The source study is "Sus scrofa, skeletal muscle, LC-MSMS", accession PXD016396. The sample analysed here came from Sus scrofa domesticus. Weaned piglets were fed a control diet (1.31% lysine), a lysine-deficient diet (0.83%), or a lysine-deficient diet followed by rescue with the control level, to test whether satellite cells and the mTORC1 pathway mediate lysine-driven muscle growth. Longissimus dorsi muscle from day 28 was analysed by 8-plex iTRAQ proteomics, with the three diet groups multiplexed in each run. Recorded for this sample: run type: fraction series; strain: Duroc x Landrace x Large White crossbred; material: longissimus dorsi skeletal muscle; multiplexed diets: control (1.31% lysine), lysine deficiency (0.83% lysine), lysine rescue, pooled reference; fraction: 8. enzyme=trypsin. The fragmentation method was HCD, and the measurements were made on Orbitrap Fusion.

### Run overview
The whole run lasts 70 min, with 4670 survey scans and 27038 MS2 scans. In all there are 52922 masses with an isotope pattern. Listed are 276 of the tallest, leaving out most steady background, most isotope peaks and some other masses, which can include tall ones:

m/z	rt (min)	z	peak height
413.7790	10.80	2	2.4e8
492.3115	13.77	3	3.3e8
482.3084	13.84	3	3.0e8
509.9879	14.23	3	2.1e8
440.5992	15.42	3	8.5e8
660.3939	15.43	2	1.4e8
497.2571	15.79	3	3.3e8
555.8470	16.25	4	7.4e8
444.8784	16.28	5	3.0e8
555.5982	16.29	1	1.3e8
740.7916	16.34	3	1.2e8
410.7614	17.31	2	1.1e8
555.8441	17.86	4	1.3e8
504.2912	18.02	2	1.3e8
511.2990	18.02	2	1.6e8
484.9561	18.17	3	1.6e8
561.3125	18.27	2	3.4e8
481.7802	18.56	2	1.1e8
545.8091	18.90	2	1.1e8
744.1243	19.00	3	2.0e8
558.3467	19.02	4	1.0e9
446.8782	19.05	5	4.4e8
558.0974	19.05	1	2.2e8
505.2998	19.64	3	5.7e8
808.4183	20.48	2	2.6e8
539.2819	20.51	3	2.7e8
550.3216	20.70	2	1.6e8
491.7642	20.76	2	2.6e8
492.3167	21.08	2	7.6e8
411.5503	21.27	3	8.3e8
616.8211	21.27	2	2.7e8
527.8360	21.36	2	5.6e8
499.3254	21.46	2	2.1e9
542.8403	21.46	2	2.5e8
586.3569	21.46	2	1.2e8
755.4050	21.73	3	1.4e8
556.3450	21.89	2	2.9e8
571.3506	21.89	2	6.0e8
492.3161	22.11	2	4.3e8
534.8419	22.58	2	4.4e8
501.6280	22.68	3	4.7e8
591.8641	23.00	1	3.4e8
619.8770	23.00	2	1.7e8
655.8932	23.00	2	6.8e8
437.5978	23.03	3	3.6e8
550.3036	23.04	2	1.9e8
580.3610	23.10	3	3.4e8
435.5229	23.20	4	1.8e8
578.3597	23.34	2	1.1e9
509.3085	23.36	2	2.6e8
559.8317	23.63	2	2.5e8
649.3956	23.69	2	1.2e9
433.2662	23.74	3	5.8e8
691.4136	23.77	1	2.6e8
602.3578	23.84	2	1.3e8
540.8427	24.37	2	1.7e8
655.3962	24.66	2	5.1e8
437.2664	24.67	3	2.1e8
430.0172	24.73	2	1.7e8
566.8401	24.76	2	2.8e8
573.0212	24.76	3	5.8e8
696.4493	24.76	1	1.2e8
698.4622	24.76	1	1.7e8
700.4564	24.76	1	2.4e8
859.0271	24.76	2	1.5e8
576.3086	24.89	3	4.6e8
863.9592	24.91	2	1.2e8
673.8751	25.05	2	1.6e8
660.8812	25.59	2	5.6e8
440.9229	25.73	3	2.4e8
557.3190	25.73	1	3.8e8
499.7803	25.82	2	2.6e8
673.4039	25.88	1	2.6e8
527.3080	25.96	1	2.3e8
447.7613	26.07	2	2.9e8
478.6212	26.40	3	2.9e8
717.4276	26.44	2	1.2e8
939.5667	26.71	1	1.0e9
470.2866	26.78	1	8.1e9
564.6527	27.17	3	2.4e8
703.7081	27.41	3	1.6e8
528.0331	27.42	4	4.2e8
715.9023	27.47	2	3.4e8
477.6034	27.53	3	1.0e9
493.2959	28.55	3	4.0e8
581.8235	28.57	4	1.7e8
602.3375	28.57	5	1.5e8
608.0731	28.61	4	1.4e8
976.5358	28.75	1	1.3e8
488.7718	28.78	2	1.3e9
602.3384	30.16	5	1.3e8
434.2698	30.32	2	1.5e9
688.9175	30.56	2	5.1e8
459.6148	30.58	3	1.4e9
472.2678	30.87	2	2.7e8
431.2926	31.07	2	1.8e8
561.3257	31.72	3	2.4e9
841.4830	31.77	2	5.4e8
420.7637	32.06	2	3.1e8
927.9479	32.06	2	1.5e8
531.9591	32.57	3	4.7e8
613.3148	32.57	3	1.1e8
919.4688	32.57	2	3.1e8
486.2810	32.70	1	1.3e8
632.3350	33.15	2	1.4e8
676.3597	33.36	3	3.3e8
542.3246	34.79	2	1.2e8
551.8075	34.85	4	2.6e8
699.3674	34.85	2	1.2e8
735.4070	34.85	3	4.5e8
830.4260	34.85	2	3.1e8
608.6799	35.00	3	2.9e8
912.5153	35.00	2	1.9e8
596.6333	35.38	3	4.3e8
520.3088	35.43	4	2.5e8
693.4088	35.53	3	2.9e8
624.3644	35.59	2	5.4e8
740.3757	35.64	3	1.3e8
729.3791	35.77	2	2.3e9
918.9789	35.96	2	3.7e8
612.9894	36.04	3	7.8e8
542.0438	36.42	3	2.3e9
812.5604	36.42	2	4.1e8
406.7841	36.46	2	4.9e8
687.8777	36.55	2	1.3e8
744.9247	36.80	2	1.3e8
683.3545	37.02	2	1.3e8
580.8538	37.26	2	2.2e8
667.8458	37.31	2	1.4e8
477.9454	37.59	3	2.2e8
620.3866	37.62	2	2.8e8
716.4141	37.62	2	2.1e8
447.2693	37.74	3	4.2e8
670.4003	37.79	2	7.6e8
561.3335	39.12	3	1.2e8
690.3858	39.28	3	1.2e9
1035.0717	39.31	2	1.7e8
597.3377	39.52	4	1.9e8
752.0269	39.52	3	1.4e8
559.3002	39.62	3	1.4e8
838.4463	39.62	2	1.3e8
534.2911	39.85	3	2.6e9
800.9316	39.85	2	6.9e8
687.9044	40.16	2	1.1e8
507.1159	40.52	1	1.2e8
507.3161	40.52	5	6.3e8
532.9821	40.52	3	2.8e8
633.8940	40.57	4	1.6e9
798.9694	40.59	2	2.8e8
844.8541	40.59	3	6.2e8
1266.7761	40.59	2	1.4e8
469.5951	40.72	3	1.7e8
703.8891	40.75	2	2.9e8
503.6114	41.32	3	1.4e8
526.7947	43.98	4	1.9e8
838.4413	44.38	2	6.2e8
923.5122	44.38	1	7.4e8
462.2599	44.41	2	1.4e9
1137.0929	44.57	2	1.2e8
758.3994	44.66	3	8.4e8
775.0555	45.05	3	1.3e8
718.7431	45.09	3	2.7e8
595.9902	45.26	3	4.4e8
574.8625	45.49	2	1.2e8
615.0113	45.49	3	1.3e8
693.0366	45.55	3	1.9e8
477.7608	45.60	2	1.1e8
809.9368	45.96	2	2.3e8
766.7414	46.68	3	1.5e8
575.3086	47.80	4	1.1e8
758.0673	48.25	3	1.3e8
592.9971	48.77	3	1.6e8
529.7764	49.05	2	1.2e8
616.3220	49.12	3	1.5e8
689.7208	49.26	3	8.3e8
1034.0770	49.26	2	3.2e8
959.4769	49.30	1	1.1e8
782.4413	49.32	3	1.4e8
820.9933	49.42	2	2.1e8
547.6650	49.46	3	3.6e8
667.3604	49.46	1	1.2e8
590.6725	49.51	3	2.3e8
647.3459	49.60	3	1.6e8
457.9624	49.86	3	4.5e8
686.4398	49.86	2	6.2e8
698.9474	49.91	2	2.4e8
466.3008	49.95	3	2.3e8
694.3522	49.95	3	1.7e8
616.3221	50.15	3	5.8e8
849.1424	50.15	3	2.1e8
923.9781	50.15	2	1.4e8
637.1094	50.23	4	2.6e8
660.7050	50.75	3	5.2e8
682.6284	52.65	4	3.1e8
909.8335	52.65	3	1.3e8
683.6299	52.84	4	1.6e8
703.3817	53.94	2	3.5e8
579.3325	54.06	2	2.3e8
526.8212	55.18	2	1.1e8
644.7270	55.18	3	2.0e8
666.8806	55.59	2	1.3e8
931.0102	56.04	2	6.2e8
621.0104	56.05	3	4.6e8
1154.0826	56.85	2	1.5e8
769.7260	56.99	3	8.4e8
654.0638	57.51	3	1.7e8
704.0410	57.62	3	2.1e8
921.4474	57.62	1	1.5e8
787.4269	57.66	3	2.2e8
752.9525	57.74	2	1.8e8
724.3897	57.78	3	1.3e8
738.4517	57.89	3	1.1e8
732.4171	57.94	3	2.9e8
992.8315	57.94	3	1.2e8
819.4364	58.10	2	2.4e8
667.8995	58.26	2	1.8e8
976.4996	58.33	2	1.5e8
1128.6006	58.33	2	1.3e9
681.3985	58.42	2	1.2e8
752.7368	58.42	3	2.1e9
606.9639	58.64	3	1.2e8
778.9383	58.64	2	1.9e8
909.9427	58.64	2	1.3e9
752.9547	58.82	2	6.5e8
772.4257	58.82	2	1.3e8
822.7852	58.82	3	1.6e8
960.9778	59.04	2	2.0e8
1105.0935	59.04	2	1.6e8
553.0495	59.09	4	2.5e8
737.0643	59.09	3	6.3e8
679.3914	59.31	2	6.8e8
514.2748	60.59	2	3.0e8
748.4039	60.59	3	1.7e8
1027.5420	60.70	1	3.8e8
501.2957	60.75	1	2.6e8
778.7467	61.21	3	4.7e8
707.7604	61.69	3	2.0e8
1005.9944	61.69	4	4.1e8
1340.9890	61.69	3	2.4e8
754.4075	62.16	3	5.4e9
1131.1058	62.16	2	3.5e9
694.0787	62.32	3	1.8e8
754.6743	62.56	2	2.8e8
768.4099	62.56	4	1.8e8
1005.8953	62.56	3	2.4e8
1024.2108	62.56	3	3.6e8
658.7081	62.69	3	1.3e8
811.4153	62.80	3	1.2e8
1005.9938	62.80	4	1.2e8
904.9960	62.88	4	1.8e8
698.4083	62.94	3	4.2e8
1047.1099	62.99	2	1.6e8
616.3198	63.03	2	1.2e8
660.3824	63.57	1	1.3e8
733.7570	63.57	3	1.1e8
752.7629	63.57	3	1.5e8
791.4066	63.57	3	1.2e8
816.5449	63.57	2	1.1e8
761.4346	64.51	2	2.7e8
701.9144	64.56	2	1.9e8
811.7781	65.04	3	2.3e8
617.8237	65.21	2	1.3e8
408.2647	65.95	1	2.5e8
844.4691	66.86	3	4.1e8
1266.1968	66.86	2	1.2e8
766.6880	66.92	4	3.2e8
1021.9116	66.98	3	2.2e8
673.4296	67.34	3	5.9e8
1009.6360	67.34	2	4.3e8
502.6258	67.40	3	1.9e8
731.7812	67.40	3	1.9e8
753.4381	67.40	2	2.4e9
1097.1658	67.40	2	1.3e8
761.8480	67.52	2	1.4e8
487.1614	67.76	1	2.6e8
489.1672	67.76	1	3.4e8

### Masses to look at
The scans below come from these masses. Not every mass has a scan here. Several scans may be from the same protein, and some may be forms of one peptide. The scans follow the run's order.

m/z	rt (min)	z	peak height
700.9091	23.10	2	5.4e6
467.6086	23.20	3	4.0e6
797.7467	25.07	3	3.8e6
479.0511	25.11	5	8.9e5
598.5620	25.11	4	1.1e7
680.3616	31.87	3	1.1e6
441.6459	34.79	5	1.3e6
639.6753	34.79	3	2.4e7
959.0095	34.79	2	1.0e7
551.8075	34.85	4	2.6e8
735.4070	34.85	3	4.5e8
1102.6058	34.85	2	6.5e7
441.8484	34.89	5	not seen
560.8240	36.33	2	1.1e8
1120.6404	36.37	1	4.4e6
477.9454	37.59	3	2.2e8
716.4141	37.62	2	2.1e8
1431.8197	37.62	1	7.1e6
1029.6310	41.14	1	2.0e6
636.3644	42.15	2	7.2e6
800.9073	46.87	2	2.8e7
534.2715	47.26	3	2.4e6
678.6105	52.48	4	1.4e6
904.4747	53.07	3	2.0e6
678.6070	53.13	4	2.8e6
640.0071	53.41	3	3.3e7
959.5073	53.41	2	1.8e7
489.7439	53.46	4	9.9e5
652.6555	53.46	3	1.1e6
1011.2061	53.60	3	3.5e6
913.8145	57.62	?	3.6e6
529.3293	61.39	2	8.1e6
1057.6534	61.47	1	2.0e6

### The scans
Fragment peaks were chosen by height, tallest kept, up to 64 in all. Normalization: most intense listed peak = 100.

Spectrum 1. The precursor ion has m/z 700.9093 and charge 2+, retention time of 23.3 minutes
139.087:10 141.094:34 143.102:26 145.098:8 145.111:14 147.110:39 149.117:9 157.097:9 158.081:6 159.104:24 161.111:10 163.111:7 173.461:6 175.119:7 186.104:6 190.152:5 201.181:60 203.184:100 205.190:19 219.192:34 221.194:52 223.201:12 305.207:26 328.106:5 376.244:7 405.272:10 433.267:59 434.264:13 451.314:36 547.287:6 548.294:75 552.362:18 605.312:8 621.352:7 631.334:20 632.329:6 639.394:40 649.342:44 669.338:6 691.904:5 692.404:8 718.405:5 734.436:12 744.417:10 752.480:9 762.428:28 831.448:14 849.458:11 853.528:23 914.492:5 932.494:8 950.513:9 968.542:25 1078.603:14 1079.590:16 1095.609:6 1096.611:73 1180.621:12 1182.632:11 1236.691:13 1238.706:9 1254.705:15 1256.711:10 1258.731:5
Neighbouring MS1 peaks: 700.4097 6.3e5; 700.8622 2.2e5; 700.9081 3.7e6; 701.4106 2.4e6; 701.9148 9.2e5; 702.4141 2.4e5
Putative peptide: (+304.21)-QDTISTK(+304.21) (prob. 99%)
Peak assignments:
405.272	a1
433.267	b1
451.314	y1
548.294	b2
552.362	y2
621.352	a3
631.334	b3-H2O
639.394	y3
649.342	b3
691.904	precursor-H2O²⁺
692.404	precursor-NH3²⁺
744.417	b4-H2O
752.480	y4
762.428	b4
831.448	b5-H2O
849.458	b5
853.528	y5
932.494	b6-H2O
950.513	b6
968.542	y6

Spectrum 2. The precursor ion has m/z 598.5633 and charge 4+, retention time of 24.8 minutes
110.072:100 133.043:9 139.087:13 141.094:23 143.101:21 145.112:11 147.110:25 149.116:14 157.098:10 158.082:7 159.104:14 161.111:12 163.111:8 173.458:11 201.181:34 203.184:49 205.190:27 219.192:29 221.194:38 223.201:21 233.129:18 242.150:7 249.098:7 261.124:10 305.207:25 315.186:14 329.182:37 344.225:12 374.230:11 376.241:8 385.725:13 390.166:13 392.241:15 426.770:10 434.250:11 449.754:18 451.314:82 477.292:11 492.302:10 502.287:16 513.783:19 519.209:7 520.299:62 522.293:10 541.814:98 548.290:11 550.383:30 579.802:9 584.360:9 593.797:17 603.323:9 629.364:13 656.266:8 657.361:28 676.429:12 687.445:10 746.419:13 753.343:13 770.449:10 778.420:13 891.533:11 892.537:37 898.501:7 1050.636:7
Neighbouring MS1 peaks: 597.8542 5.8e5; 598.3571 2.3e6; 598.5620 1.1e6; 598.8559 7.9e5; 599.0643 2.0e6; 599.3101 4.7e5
Putative peptide: (+304.21)-SQHLQQC(+57.02)PYEEHVK(+304.21) (prob. 99%)
Peak assignments:
110.072	Imm-H
133.043	Imm-C(cam)
329.182	b3²⁺
344.225	y3²⁺
385.725	b4²⁺
390.166	int(PYE)
392.241	b1
449.754	b5²⁺
451.314	y1
492.302	a2
502.287	b2-H2O
513.783	b6²⁺
519.209	int(PYEE)
520.299	b2
550.383	y2
593.797	b7²⁺
603.323	y7²⁺
629.364	a3
656.266	int(PYEEH)
657.361	b3
687.445	y3
770.449	b4
898.501	b5

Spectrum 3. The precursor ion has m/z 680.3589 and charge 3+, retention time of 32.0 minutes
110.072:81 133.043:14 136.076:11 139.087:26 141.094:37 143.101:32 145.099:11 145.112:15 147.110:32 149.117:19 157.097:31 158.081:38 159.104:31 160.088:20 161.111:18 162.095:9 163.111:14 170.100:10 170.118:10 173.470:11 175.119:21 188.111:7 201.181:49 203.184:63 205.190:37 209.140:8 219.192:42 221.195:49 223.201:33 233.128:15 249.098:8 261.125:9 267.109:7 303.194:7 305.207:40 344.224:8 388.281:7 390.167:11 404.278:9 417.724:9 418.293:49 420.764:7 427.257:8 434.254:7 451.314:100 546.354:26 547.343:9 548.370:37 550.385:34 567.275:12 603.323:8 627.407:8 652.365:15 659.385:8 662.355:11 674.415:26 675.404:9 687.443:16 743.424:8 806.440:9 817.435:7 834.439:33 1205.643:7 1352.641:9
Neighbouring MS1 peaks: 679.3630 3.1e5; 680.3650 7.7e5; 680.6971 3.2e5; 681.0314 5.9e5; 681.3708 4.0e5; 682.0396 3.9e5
Compared with scan 2, the neutral mass is about 352.17 Da lighter. Recurring here: that scan's y1, y2, y3, y3²⁺ and y7²⁺.
Putative peptide: (+304.21)-LQQC(+57.02)PYEEHVK(+304.21) (prob. 99%)
Peak assignments:
110.072	Imm-H
133.043	Imm-C(cam)
136.076	Imm-Y
344.224	y3²⁺
390.167	int(PYE)
418.293	b1
451.314	y1
546.354	b2
550.385	y2
603.323	y7²⁺
674.415	b3
687.443	y3
834.439	b4
1205.643	y7
1352.641	b8

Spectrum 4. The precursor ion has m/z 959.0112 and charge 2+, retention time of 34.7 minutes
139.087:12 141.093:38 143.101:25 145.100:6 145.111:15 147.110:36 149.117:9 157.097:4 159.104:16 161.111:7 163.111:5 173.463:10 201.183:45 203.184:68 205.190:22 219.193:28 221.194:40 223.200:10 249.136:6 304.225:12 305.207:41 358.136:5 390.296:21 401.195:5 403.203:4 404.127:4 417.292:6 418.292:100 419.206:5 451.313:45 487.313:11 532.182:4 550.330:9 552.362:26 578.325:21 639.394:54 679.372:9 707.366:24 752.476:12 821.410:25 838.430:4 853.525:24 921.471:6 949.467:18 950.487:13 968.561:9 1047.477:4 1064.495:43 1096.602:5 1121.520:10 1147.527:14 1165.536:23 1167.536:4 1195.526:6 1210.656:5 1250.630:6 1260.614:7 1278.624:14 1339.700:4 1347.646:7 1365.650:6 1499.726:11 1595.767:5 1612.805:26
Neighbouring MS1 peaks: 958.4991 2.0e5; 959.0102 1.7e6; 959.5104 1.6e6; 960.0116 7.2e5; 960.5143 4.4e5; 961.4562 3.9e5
Relative to scan 1, the neutral mass is about 516.20 Da heavier. Recurring here: that scan's y1, y2, y3, y4, y5 and y6. Moved by the same mass: that scan's b1 to 949.467 (b5 here), b2 to 1064.495 (b6 here), b3 to 1165.536 (b7 here), b4 to 1278.624 (b8 here), b5 to 1365.650 (b9 here).
Putative peptide: (+304.21)-IC(+57.02)ENQDTISTK(+304.21) (prob. 99%)
Peak assignments:
358.136	int(NQD)
390.296	a1
418.292	b1
451.313	y1
532.182	int(C(+57.02)ENQ)
550.330	a2
552.362	y2
578.325	b2
639.394	y3
679.372	a3
707.366	b3
752.476	y4
821.410	b4
853.525	y5
921.471	a5
949.467	b5
950.487	precursor-NH3²⁺
968.561	y6
1047.477	b6-NH3
1064.495	b6
1096.602	y7
1147.527	b7-H2O
1165.536	b7
1210.656	y8
1250.630	a8
1260.614	b8-H2O
1278.624	b8
1339.700	y9
1347.646	b9-H2O
1365.650	b9
1499.726	y10

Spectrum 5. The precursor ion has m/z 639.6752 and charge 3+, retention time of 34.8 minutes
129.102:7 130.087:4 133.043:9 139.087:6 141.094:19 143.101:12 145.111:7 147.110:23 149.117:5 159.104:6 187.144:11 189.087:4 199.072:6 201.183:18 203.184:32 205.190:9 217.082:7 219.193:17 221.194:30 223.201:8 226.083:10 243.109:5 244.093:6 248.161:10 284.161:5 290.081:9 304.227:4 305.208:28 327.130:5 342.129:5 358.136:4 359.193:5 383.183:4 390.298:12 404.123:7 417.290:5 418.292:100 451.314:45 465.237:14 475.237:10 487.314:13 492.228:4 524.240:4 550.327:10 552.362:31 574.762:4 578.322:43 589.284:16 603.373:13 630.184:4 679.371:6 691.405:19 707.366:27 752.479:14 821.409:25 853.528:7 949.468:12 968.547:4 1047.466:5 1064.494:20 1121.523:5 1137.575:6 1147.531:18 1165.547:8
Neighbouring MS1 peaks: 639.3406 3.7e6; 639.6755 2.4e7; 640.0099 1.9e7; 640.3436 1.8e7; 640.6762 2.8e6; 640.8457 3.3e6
The same neutral mass as scan 4, in a different charge state and at about the same time. The peaks in common include scan 4's b5, b6, b7, y1, y2, y4, y5 and y6.
Putative peptide: (+304.21)-IC(+57.02)ENQDTISTK(+304.21) (prob. 99%)
Peak assignments:
133.043	Imm-C(cam)
189.087	int(ST)
199.072	int(DT-H2O)
217.082	int(DT)
226.083	int(EN-H2O)
243.109	int(NQ)
244.093	int(EN)
290.081	int(C(+57.02)E)
358.136	int(NQD)
390.298	a1
404.123	int(C(+57.02)EN)
418.292	b1
451.314	y1
550.327	a2
552.362	y2
578.322	b2
679.371	a3
707.366	b3
752.479	y4
821.409	b4
853.528	y5
949.468	b5
968.547	y6
1047.466	b6-NH3
1064.494	b6
1147.531	b7-H2O
1165.547	b7

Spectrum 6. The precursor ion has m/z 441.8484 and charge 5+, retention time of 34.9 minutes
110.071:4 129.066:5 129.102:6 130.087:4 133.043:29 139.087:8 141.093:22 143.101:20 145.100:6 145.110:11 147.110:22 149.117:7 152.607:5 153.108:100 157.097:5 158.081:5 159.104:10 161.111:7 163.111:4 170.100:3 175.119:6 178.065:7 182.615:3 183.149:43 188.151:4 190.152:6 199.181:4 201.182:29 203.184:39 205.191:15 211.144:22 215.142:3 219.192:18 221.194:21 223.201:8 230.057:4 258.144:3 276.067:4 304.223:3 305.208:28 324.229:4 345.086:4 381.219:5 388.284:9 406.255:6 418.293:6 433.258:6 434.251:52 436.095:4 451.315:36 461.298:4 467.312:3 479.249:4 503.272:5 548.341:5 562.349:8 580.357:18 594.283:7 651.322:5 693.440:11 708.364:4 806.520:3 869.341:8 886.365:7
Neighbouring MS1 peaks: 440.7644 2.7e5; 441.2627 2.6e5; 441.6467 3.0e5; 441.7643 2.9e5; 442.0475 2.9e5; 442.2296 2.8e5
Putative peptide: (+304.21)-EC(+57.02)C(+57.02)DK(+304.21)PLLEK(+304.21) at M+1 (prob. 99%)
Peak assignments:
133.043	Imm-C(cam)
406.255	a1
434.251	b1
451.315	y1
562.349	y2-H2O
580.357	y2
594.283	b2
651.322	b5²⁺
693.440	y3
806.520	y4
869.341	b4

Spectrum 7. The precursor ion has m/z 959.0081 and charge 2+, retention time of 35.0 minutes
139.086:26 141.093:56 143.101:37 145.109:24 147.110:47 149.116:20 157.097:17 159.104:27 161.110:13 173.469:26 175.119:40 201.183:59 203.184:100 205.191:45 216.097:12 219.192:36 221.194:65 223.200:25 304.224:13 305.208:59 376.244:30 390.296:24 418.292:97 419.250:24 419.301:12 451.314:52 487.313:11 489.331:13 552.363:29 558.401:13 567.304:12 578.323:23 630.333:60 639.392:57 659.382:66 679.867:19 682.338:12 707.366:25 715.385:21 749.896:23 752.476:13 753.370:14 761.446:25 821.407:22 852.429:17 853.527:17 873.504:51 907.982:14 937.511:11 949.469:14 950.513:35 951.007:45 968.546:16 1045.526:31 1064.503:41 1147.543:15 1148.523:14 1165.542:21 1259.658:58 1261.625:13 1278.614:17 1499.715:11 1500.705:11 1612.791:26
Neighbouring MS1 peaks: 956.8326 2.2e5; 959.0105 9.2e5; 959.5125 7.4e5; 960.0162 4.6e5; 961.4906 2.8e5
Same neutral mass as scan 5, at another charge and at about the same time. The peaks in common include scan 5's b5, b6, b7, y1, y2, y4, y5 and y6.
Putative peptide: (+304.21)-IC(+57.02)ENQDTISTK(+304.21) (prob. 99%)
Peak assignments:
305.208	cleaved tag
390.296	a1
418.292	b1
451.314	y1
552.363	y2
578.323	b2
639.392	y3
707.366	b3
752.476	y4
821.407	b4
853.527	y5
949.469	b5
968.546	y6
1064.503	b6
1147.543	b7-H2O
1148.523	b7-NH3
1165.542	b7
1278.614	b8
1499.715	y10

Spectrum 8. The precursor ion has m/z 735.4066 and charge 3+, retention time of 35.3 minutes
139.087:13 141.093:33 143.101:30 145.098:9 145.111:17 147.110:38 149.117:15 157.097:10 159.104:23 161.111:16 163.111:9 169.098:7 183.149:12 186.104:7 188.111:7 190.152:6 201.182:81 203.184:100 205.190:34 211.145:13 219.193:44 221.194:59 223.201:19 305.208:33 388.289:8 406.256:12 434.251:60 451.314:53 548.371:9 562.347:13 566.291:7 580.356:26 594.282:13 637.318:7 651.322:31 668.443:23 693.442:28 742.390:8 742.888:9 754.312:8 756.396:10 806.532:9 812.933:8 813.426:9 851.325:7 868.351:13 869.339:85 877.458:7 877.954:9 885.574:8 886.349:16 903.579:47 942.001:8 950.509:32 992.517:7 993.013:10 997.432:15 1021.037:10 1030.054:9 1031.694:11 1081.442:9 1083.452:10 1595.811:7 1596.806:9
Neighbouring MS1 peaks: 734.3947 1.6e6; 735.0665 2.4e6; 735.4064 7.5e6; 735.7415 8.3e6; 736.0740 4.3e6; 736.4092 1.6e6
Putative peptide: (+304.21)-EC(+57.02)C(+57.02)DK(+304.21)PLLEK(+304.21) (prob. 99%)
Peak assignments:
406.256	a1
434.251	b1
451.314	y1
562.347	y2-H2O
566.291	a2
580.356	y2
594.282	b2
651.322	b5²⁺
668.443	y6²⁺
693.442	y3
754.312	b3
756.396	b7²⁺
806.532	y4
812.933	b8²⁺
851.325	b4-H2O
869.339	b4
877.458	b9²⁺
877.954	b9²⁺ iso1
885.574	y5-H2O
903.579	y5

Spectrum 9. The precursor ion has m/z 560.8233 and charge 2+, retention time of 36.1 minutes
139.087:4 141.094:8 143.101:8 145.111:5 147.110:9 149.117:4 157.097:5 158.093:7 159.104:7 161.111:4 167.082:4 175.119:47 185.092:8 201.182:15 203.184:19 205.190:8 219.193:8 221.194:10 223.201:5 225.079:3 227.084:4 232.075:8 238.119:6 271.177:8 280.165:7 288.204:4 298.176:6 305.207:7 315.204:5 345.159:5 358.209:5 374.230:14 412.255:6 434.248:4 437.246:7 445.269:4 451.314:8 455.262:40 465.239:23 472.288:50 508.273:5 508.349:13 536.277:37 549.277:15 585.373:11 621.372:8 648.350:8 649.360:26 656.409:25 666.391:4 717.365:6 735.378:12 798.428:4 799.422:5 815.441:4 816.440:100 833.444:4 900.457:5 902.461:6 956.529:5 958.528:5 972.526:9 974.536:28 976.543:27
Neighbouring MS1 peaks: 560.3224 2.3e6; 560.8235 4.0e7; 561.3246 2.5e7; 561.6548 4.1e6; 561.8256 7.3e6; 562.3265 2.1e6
Putative peptide: (+304.21)-C(+57.02)AIPSLR (prob. 95%)
Peak assignments:
158.093	y1-NH3
175.119	y1
271.177	y2-NH3
280.165	int(IPS-H2O)
288.204	y2
298.176	int(IPS)
358.209	y3-NH3
437.246	a1
455.262	y4-NH3
465.239	b1
472.288	y4
536.277	b2
585.373	y5
621.372	a3
649.360	b3
656.409	y6
815.441	b5-H2O
833.444	b5

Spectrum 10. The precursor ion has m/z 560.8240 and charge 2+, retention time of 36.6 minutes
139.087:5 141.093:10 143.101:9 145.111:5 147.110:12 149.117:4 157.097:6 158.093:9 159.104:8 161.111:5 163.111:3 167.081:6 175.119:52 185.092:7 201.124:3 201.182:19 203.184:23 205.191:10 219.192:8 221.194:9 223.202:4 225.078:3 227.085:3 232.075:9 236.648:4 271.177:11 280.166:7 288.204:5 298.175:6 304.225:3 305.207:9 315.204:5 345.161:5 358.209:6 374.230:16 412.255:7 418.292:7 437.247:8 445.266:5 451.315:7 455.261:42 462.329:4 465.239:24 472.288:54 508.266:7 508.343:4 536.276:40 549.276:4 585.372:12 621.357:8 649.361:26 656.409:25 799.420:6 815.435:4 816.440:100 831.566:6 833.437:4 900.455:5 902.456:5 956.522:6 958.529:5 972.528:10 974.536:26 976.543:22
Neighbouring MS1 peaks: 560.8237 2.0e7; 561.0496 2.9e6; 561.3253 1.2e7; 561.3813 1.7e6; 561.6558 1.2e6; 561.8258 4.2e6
Same precursor as scan 9 and at about the same time. Shared peaks include scan 9's b1, b2, b3, y1, y2, y4, y5 and y6.
Putative peptide: (+304.21)-C(+57.02)AIPSLR (prob. 95%)
Peak assignments:
157.097	int(PS-CO)
158.093	y1-NH3
167.081	int(PS-H2O)
175.119	y1
185.092	int(PS)
201.124	int(SL)
236.648	y4²⁺
271.177	y2-NH3
280.166	int(IPS-H2O)
288.204	y2
298.175	int(IPS)
358.209	y3-NH3
437.247	a1
455.261	y4-NH3
465.239	b1
472.288	y4
536.276	b2
585.372	y5
649.361	b3
656.409	y6
815.435	b5-H2O

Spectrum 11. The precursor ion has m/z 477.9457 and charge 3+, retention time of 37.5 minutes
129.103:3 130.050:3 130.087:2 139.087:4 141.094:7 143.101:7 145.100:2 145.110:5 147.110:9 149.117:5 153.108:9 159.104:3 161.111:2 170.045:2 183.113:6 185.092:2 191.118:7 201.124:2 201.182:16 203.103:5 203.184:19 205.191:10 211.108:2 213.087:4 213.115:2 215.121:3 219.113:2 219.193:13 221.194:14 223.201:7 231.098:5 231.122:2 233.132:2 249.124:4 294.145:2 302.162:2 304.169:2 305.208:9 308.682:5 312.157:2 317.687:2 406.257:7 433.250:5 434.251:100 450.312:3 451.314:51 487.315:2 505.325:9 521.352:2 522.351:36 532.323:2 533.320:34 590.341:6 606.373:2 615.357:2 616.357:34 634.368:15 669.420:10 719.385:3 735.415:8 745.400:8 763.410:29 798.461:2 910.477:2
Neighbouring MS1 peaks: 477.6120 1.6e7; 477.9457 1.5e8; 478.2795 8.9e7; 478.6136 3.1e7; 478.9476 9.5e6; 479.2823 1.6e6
Putative peptide: (+304.21)-EVTEFAK(+304.21) (prob. 99%)
Peak assignments:
191.118	int(FA-CO)
203.103	int(TE-CO)
213.087	int(TE-H2O)
219.113	int(FA)
231.098	int(TE)
305.208	cleaved tag
406.257	a1
434.251	b1
451.314	y1
505.325	a2
522.351	y2
533.320	b2
606.373	a3
616.357	b3-H2O
634.368	b3
669.420	y3
735.415	a4
745.400	b4-H2O
763.410	b4
798.461	y4
910.477	b5

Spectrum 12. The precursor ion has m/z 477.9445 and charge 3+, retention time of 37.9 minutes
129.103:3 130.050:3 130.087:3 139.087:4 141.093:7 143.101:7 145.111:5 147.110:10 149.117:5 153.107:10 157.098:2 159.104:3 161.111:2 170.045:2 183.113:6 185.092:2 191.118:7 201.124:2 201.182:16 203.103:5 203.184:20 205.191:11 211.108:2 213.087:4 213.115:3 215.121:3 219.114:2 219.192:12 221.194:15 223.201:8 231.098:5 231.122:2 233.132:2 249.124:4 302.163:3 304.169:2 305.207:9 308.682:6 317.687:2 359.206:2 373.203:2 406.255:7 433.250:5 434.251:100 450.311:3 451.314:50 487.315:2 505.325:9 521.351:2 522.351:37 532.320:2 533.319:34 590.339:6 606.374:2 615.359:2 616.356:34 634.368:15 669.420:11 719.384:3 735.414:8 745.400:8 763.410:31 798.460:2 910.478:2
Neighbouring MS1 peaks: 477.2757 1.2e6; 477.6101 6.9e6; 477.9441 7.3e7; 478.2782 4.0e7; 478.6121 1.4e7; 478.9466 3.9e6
The same precursor as scan 11 and at about the same time. Recurring here: scan 11's b2, b3, b4, b5, y1, y2, y3 and y4.
Putative peptide: (+304.21)-EVTEFAK(+304.21) (prob. 99%)
Peak assignments:
203.103	int(TE-CO)
213.087	int(TE-H2O)
231.098	int(TE)
305.207	cleaved tag
406.255	a1
434.251	b1
451.314	y1
505.325	a2
522.351	y2
533.319	b2
606.374	a3
616.356	b3-H2O
634.368	b3
669.420	y3
735.414	a4
745.400	b4-H2O
763.410	b4
798.460	y4
910.478	b5

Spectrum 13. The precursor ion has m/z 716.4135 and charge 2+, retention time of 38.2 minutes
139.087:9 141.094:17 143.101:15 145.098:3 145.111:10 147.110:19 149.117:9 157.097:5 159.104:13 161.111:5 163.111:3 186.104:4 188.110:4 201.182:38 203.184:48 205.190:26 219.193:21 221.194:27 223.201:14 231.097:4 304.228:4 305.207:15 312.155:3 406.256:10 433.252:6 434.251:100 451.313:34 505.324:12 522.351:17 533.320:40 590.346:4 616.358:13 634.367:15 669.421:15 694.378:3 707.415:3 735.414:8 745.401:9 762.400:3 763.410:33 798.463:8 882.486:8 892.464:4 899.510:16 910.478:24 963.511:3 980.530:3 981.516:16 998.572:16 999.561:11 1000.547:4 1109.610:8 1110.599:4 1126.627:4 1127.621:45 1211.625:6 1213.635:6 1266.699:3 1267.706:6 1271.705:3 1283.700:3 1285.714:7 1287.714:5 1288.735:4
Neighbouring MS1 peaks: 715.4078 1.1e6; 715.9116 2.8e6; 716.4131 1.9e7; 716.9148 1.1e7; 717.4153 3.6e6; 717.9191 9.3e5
The same neutral mass as scan 12, in a different charge state and at about the same time. The peaks in common include scan 12's b2, b3, b4, b5, y1, y2, y3 and y4.
Putative peptide: (+304.21)-EVTEFAK(+304.21) (prob. 99%)
Peak assignments:
231.097	int(TE)
406.256	a1
434.251	b1
451.313	y1
505.324	a2
522.351	y2
533.320	b2
616.358	b3-H2O
634.367	b3
669.421	y3
707.415	precursor-H2O²⁺
735.414	a4
745.401	b4-H2O
763.410	b4
798.463	y4
882.486	y5-NH3
892.464	b5-H2O
899.510	y5
910.478	b5
963.511	b6-H2O
981.516	b6
998.572	y6

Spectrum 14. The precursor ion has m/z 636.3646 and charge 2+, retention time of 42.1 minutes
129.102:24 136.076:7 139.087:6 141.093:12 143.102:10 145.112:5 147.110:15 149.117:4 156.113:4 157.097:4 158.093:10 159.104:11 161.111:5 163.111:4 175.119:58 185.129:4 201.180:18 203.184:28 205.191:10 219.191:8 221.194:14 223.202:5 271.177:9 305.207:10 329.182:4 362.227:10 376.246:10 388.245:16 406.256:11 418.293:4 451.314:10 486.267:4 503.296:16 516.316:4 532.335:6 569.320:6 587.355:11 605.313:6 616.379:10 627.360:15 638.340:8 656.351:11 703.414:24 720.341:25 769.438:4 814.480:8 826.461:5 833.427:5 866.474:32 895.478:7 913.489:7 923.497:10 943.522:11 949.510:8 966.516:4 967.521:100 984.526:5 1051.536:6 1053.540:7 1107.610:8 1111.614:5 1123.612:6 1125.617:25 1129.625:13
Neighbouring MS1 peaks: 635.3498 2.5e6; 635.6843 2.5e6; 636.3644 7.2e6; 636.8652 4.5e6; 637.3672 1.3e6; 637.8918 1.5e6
Putative peptide: (+304.21)-TYSLGSALR (prob. 99%)
Peak assignments:
136.076	Imm-Y
158.093	y1-NH3
175.119	y1
271.177	y2-NH3
329.182	int(LGSA)
406.256	b1
486.267	y5-NH3
503.296	y5
569.320	b2
616.379	y6
627.360	precursor-H2O²⁺
638.340	b3-H2O
656.351	b3
703.414	y7
769.438	b4
826.461	b5
866.474	y8
895.478	b6-H2O
913.489	b6
966.516	b7-H2O
984.526	b7

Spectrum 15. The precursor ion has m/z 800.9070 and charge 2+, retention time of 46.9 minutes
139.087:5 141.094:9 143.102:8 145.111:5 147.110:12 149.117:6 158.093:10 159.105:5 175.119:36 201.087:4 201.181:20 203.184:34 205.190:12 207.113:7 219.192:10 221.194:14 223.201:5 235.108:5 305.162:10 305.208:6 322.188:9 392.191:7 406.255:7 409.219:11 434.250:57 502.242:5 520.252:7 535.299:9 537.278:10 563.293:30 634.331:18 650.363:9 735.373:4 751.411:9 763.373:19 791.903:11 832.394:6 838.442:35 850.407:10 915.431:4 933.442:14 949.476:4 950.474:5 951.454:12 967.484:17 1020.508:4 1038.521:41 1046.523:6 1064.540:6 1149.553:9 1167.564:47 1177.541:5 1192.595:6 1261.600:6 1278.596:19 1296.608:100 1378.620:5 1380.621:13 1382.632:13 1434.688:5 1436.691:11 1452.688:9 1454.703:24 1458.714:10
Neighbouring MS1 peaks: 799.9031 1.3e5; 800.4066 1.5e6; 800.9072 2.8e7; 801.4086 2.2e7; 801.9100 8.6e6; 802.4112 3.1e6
Putative peptide: (+304.21)-EEAESTLQSFR (prob. 99%)
Peak assignments:
158.093	y1-NH3
175.119	y1
201.087	int(EA)
207.113	int(SF-CO)
235.108	int(SF)
305.162	y2-NH3
322.188	y2
392.191	y3-NH3
406.255	a1
409.219	y3
434.250	b1
520.252	y4-NH3
535.299	a2
537.278	y4
563.293	b2
634.331	b3
650.363	y5
751.411	y6
763.373	b4
791.903	precursor-H2O²⁺
832.394	b5-H2O
838.442	y7
850.407	b5
933.442	b6-H2O
949.476	y8-H2O
950.474	y8-H2O iso1
951.454	b6
967.484	y8
1020.508	y9-H2O
1038.521	y9
1046.523	b7-H2O
1064.540	b7
1149.553	y10-H2O
1167.564	y10
1192.595	b8

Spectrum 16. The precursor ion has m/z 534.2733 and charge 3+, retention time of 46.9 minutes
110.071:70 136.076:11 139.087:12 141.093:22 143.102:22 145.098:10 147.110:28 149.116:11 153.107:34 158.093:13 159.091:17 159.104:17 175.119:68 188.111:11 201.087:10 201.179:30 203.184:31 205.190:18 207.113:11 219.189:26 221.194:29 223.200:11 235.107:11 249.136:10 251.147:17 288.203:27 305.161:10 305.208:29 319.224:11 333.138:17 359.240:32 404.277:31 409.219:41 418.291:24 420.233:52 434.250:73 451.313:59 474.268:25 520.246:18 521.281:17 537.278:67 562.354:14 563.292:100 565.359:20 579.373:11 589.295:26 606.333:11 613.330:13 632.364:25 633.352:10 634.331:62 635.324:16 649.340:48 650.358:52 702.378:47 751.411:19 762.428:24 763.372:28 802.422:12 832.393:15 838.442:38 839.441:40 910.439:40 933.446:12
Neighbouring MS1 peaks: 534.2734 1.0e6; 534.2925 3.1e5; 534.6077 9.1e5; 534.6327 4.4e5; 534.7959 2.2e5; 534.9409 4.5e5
Same neutral mass as scan 15, in a different charge state and at about the same time. Shared peaks include scan 15's b3, b4, y1, y3, y4, y5, y6 and y7.
Putative peptide: (+304.21)-EEAESTLQSFR (prob. 99%)
Peak assignments:
158.093	y1-NH3
175.119	y1
305.161	y2-NH3
409.219	y3
434.250	b1
520.246	y4-NH3
537.278	y4
563.292	b2
606.333	a3
632.364	y5-H2O
634.331	b3
650.358	y5
751.411	y6
763.372	b4
832.393	b5-H2O
838.442	y7
839.441	y7 iso1
933.446	b6-H2O
Another precursor seems to contribute: (+304.21)-DTQIHLDDALR (3+), giving y2 288.203, y3 359.240, y4 474.268, y5 589.295, b3 649.340, y6 702.378, b4 762.428

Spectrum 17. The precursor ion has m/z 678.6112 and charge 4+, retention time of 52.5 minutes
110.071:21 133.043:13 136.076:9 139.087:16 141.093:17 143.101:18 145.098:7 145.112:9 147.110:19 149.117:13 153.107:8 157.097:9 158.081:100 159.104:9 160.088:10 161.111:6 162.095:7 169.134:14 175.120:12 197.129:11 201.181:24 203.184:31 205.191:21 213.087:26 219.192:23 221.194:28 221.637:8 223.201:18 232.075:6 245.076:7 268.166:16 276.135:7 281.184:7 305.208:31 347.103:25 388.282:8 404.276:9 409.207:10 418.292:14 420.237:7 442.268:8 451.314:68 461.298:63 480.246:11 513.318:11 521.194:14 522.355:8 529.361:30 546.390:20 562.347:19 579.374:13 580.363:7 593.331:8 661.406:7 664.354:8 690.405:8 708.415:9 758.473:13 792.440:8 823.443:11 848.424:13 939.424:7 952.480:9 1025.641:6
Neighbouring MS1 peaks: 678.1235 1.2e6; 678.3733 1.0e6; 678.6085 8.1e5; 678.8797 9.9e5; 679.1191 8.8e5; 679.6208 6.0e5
Putative peptide: LK(+304.21)PDPVALC(+57.02)ADFQEDEQK(+304.21) (prob. 90%)
Peak assignments:
133.043	Imm-C(cam)
268.166	int(PVA)
347.103	int(C(+57.02)AD)
409.207	int(PDPV)
451.314	y1
480.246	int(PDPVA)
513.318	b7²⁺
529.361	b2-NH3
546.390	b2
562.347	y2-NH3
579.374	y2
593.331	int(PDPVAL)
690.405	y3-H2O
708.415	y3
758.473	b4
823.443	y4
952.480	y5
1025.641	b7

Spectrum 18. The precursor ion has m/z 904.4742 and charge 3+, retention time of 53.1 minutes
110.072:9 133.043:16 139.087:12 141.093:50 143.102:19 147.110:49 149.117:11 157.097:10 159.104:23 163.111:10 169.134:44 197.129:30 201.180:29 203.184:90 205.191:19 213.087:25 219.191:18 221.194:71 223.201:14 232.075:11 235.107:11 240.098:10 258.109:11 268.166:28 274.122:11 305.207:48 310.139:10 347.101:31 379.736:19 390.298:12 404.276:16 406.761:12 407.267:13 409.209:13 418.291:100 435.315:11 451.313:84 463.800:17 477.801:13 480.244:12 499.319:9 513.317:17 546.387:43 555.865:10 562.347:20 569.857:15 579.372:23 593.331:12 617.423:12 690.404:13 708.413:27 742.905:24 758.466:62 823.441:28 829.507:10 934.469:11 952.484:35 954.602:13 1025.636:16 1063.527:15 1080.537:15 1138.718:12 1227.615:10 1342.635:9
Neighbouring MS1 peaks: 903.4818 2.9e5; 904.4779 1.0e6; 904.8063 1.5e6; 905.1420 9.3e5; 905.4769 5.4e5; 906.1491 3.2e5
The same neutral mass as scan 17, in a different charge state. The peaks in common include that scan's b4, b7, b7²⁺, y1, y2, y3, y4 and y5.
Putative peptide: LK(+304.21)PDPVALC(+57.02)ADFQEDEQK(+304.21) (prob. 99%)
Peak assignments:
133.043	Imm-C(cam)
268.166	int(PVA)
310.139	int(PDP)
347.101	int(C(+57.02)AD)
379.736	b4²⁺
409.209	int(PDPV)
451.313	y1
477.801	b6²⁺
480.244	int(PDPVA)
513.317	b7²⁺
546.387	b2
562.347	y2-NH3
569.857	b8²⁺
579.372	y2
690.404	y3-H2O
708.413	y3
742.905	b11²⁺
758.466	b4
823.441	y4
934.469	y5-H2O
952.484	y5
954.602	b6
1025.636	b7
1063.527	y6-NH3
1080.537	y6
1138.718	b8
1227.615	y7
1342.635	y8

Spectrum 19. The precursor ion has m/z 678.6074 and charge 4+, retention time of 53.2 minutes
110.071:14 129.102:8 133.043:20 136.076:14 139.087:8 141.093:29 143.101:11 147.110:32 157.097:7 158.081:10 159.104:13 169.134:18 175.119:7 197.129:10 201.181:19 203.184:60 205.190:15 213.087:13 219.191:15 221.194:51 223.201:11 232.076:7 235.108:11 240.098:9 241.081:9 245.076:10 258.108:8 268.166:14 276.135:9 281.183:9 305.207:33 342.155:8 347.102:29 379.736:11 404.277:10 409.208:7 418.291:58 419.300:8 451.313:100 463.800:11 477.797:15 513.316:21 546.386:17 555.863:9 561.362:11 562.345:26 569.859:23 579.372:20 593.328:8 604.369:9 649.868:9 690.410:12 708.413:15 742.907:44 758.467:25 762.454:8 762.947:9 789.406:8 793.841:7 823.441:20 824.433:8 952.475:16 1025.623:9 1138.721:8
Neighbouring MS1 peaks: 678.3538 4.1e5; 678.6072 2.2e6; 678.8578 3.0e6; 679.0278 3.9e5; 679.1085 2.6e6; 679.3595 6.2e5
The same neutral mass as scan 18, at another charge and at about the same time. Recurring here: scan 18's b8, b8²⁺, b11²⁺, y1, y2, y3, y4 and y5.
Putative peptide: LK(+304.21)PDPVALC(+57.02)ADFQEDEQK(+304.21) (prob. 99%)
Peak assignments:
133.043	Imm-C(cam)
268.166	int(PVA)
347.102	int(C(+57.02)AD)
379.736	b4²⁺
409.208	int(PDPV)
451.313	y1
477.797	b6²⁺
513.316	b7²⁺
546.386	b2
561.362	y2-H2O
562.345	y2-NH3
569.859	b8²⁺
579.372	y2
593.328	int(PDPVAL)
649.868	b9²⁺
690.410	y3-H2O
708.413	y3
742.907	b11²⁺
758.467	b4
823.441	y4
952.475	y5
1025.623	b7
1138.721	b8

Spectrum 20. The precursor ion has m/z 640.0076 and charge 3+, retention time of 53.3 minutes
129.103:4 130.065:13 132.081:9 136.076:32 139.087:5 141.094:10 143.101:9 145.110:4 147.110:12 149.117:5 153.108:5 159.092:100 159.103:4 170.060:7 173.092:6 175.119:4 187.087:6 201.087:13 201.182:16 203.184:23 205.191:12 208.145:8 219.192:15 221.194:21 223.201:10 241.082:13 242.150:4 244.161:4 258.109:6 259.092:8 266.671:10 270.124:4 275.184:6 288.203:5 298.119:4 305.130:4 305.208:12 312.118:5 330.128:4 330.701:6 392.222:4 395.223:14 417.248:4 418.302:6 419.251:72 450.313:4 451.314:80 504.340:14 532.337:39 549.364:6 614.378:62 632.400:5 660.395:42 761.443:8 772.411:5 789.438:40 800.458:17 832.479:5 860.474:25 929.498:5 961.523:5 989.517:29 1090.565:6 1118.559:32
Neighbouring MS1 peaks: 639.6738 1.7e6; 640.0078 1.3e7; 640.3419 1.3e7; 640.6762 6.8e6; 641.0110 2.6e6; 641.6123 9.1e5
Putative peptide: (+304.21)-NLQEAEEWYK(+304.21) (prob. 99%)
Peak assignments:
136.076	Imm-Y
159.092	Imm-W
173.092	int(EA-CO)
201.087	int(EA)
241.082	int(EE-H2O)
242.150	int(LQ)
258.109	int(QE)
259.092	int(EE)
312.118	int(EAE-H2O)
330.128	int(EAE)
392.222	y3-NH3²⁺
419.251	b1
451.314	y1
504.340	a2
532.337	b2
614.378	y2
632.400	a3
660.395	b3
761.443	a4
772.411	b4-NH3
789.438	b4
800.458	y3
832.479	a5
860.474	b5
929.498	y4
961.523	a6
989.517	b6
1090.565	a7
1118.559	b7

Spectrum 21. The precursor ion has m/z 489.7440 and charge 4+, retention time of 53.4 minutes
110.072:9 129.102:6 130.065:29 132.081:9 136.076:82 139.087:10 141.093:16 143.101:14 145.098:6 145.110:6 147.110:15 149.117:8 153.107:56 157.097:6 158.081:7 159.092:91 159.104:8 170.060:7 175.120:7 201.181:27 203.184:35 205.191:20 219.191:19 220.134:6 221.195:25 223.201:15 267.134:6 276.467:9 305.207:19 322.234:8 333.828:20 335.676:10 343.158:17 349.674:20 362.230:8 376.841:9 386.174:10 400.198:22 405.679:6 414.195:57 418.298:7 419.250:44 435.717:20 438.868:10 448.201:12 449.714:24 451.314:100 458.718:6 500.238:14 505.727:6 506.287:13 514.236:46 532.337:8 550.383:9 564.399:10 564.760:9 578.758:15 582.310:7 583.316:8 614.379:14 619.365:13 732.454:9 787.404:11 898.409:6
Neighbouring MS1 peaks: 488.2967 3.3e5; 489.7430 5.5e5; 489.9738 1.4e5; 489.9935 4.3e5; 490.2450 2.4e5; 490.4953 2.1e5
Relative to scan 20, the neutral mass is about 37.95 Da heavier. Shared peaks include scan 20's b1, b2, y1 and y2. Moved by the same mass: scan 20's b5 to 898.409.
Putative peptide: (+304.21)-NLQEAEEWYK(+304.21) with a calcium ion in place of two protons (+37.947 Da) (unlocalised) (prob. 90%)
Peak assignments:
136.076	Imm-Y
159.092	Imm-W
305.207	cleaved tag
419.250	b1
451.314	y1
532.337	b2
614.379	y2
898.409	b5

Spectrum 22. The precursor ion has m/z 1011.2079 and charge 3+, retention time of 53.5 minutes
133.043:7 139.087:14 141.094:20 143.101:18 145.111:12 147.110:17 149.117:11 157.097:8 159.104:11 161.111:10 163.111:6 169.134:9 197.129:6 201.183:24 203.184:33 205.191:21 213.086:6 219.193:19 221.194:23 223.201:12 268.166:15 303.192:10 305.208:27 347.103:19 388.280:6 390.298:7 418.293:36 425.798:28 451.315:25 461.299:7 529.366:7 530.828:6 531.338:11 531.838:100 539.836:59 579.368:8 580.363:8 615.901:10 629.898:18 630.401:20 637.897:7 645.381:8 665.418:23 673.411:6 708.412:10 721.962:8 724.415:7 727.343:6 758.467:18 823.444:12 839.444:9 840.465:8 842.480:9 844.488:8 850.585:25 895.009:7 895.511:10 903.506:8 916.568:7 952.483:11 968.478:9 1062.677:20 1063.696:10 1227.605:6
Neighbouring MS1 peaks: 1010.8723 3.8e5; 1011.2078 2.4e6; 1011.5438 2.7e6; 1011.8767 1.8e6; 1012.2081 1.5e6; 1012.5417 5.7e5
Putative peptide: unassigned

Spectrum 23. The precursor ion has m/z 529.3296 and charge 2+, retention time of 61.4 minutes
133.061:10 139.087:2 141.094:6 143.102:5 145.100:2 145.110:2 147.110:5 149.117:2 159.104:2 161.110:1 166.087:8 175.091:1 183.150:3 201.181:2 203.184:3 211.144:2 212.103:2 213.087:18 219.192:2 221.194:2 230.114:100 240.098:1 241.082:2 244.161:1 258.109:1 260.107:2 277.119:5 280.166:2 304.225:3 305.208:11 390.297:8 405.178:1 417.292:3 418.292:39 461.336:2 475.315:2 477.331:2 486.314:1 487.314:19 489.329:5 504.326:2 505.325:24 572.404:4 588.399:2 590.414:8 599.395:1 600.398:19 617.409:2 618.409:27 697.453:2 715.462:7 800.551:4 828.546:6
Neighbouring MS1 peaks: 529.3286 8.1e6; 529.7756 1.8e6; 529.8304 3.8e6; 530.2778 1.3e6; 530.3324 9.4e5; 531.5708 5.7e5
Putative peptide: (+304.21)-ISLPLPN (prob. 98%)
Peak assignments:
133.061	y1
183.150	int(LP-CO)
211.144	int(LP)
212.103	y2-H2O
213.087	y2-NH3
230.114	y2
390.297	a1
418.292	b1
477.331	a2
487.314	b2-H2O
505.325	b2
590.414	a3
600.398	b3-H2O
618.409	b3
697.453	b4-H2O
715.462	b4
800.551	a5
828.546	b5

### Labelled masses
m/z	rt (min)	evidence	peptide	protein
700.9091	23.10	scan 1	(+304.21)-QDTISTK(+304.21)	ALB
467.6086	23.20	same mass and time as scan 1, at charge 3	(+304.21)-QDTISTK(+304.21)	ALB
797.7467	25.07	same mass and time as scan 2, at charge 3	(+304.21)-SQHLQQC(+57.02)PYEEHVK(+304.21)	ALB
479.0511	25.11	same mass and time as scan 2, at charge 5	(+304.21)-SQHLQQC(+57.02)PYEEHVK(+304.21)	ALB
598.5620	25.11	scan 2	(+304.21)-SQHLQQC(+57.02)PYEEHVK(+304.21)	ALB
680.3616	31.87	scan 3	(+304.21)-LQQC(+57.02)PYEEHVK(+304.21)	ALB
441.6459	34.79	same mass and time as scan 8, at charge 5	(+304.21)-EC(+57.02)C(+57.02)DK(+304.21)PLLEK(+304.21)	ALB
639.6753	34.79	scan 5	(+304.21)-IC(+57.02)ENQDTISTK(+304.21)	ALB
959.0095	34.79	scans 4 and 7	(+304.21)-IC(+57.02)ENQDTISTK(+304.21)	ALB
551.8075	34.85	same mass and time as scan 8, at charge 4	(+304.21)-EC(+57.02)C(+57.02)DK(+304.21)PLLEK(+304.21)	ALB
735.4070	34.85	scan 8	(+304.21)-EC(+57.02)C(+57.02)DK(+304.21)PLLEK(+304.21)	ALB
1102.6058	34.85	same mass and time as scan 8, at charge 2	(+304.21)-EC(+57.02)C(+57.02)DK(+304.21)PLLEK(+304.21)	ALB
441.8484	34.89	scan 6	(+304.21)-EC(+57.02)C(+57.02)DK(+304.21)PLLEK(+304.21) at M+1	ALB
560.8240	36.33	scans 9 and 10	(+304.21)-C(+57.02)AIPSLR	ALB
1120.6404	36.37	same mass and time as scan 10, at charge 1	(+304.21)-C(+57.02)AIPSLR	ALB
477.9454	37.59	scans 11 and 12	(+304.21)-EVTEFAK(+304.21)	ALB
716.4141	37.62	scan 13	(+304.21)-EVTEFAK(+304.21)	ALB
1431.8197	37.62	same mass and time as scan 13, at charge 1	(+304.21)-EVTEFAK(+304.21)	ALB
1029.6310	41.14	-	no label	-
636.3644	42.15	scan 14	(+304.21)-TYSLGSALR	VIM
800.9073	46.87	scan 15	(+304.21)-EEAESTLQSFR	VIM
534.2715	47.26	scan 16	(+304.21)-EEAESTLQSFR	VIM
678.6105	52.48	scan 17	LK(+304.21)PDPVALC(+57.02)ADFQEDEQK(+304.21)	ALB
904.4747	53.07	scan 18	LK(+304.21)PDPVALC(+57.02)ADFQEDEQK(+304.21)	ALB
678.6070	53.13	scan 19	LK(+304.21)PDPVALC(+57.02)ADFQEDEQK(+304.21)	ALB
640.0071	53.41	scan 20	(+304.21)-NLQEAEEWYK(+304.21)	VIM
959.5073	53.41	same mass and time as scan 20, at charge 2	(+304.21)-NLQEAEEWYK(+304.21)	VIM
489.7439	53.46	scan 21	(+304.21)-NLQEAEEWYK(+304.21) plus a calcium ion in place of two protons (+37.947 Da), site not determined	VIM
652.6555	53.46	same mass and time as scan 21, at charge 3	(+304.21)-NLQEAEEWYK(+304.21) with a calcium ion in place of two protons (+37.947 Da) (unlocalised)	VIM
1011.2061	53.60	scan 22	no label	-
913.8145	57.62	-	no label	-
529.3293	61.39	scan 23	(+304.21)-ISLPLPN	VIM
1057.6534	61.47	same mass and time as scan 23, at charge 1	(+304.21)-ISLPLPN	VIM

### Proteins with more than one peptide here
- Scans 1, 2, 3, 4, 5, 6, 7, 8, 9, 10, 11, 12, 13, 17, 18 and 19: 8 peptides of Albumin (ALB, P08835). These scans cover residues 52-65, 69-75, 99-105, 139-156, 287-297 and 300-309 of its 607 residues.
- Scans 14, 15, 16, 20, 21 and 23: 4 peptides of Vimentin (VIM, P02543). These scans cover residues 37-45, 197-207, 283-292 and 411-417 of its 466 residues.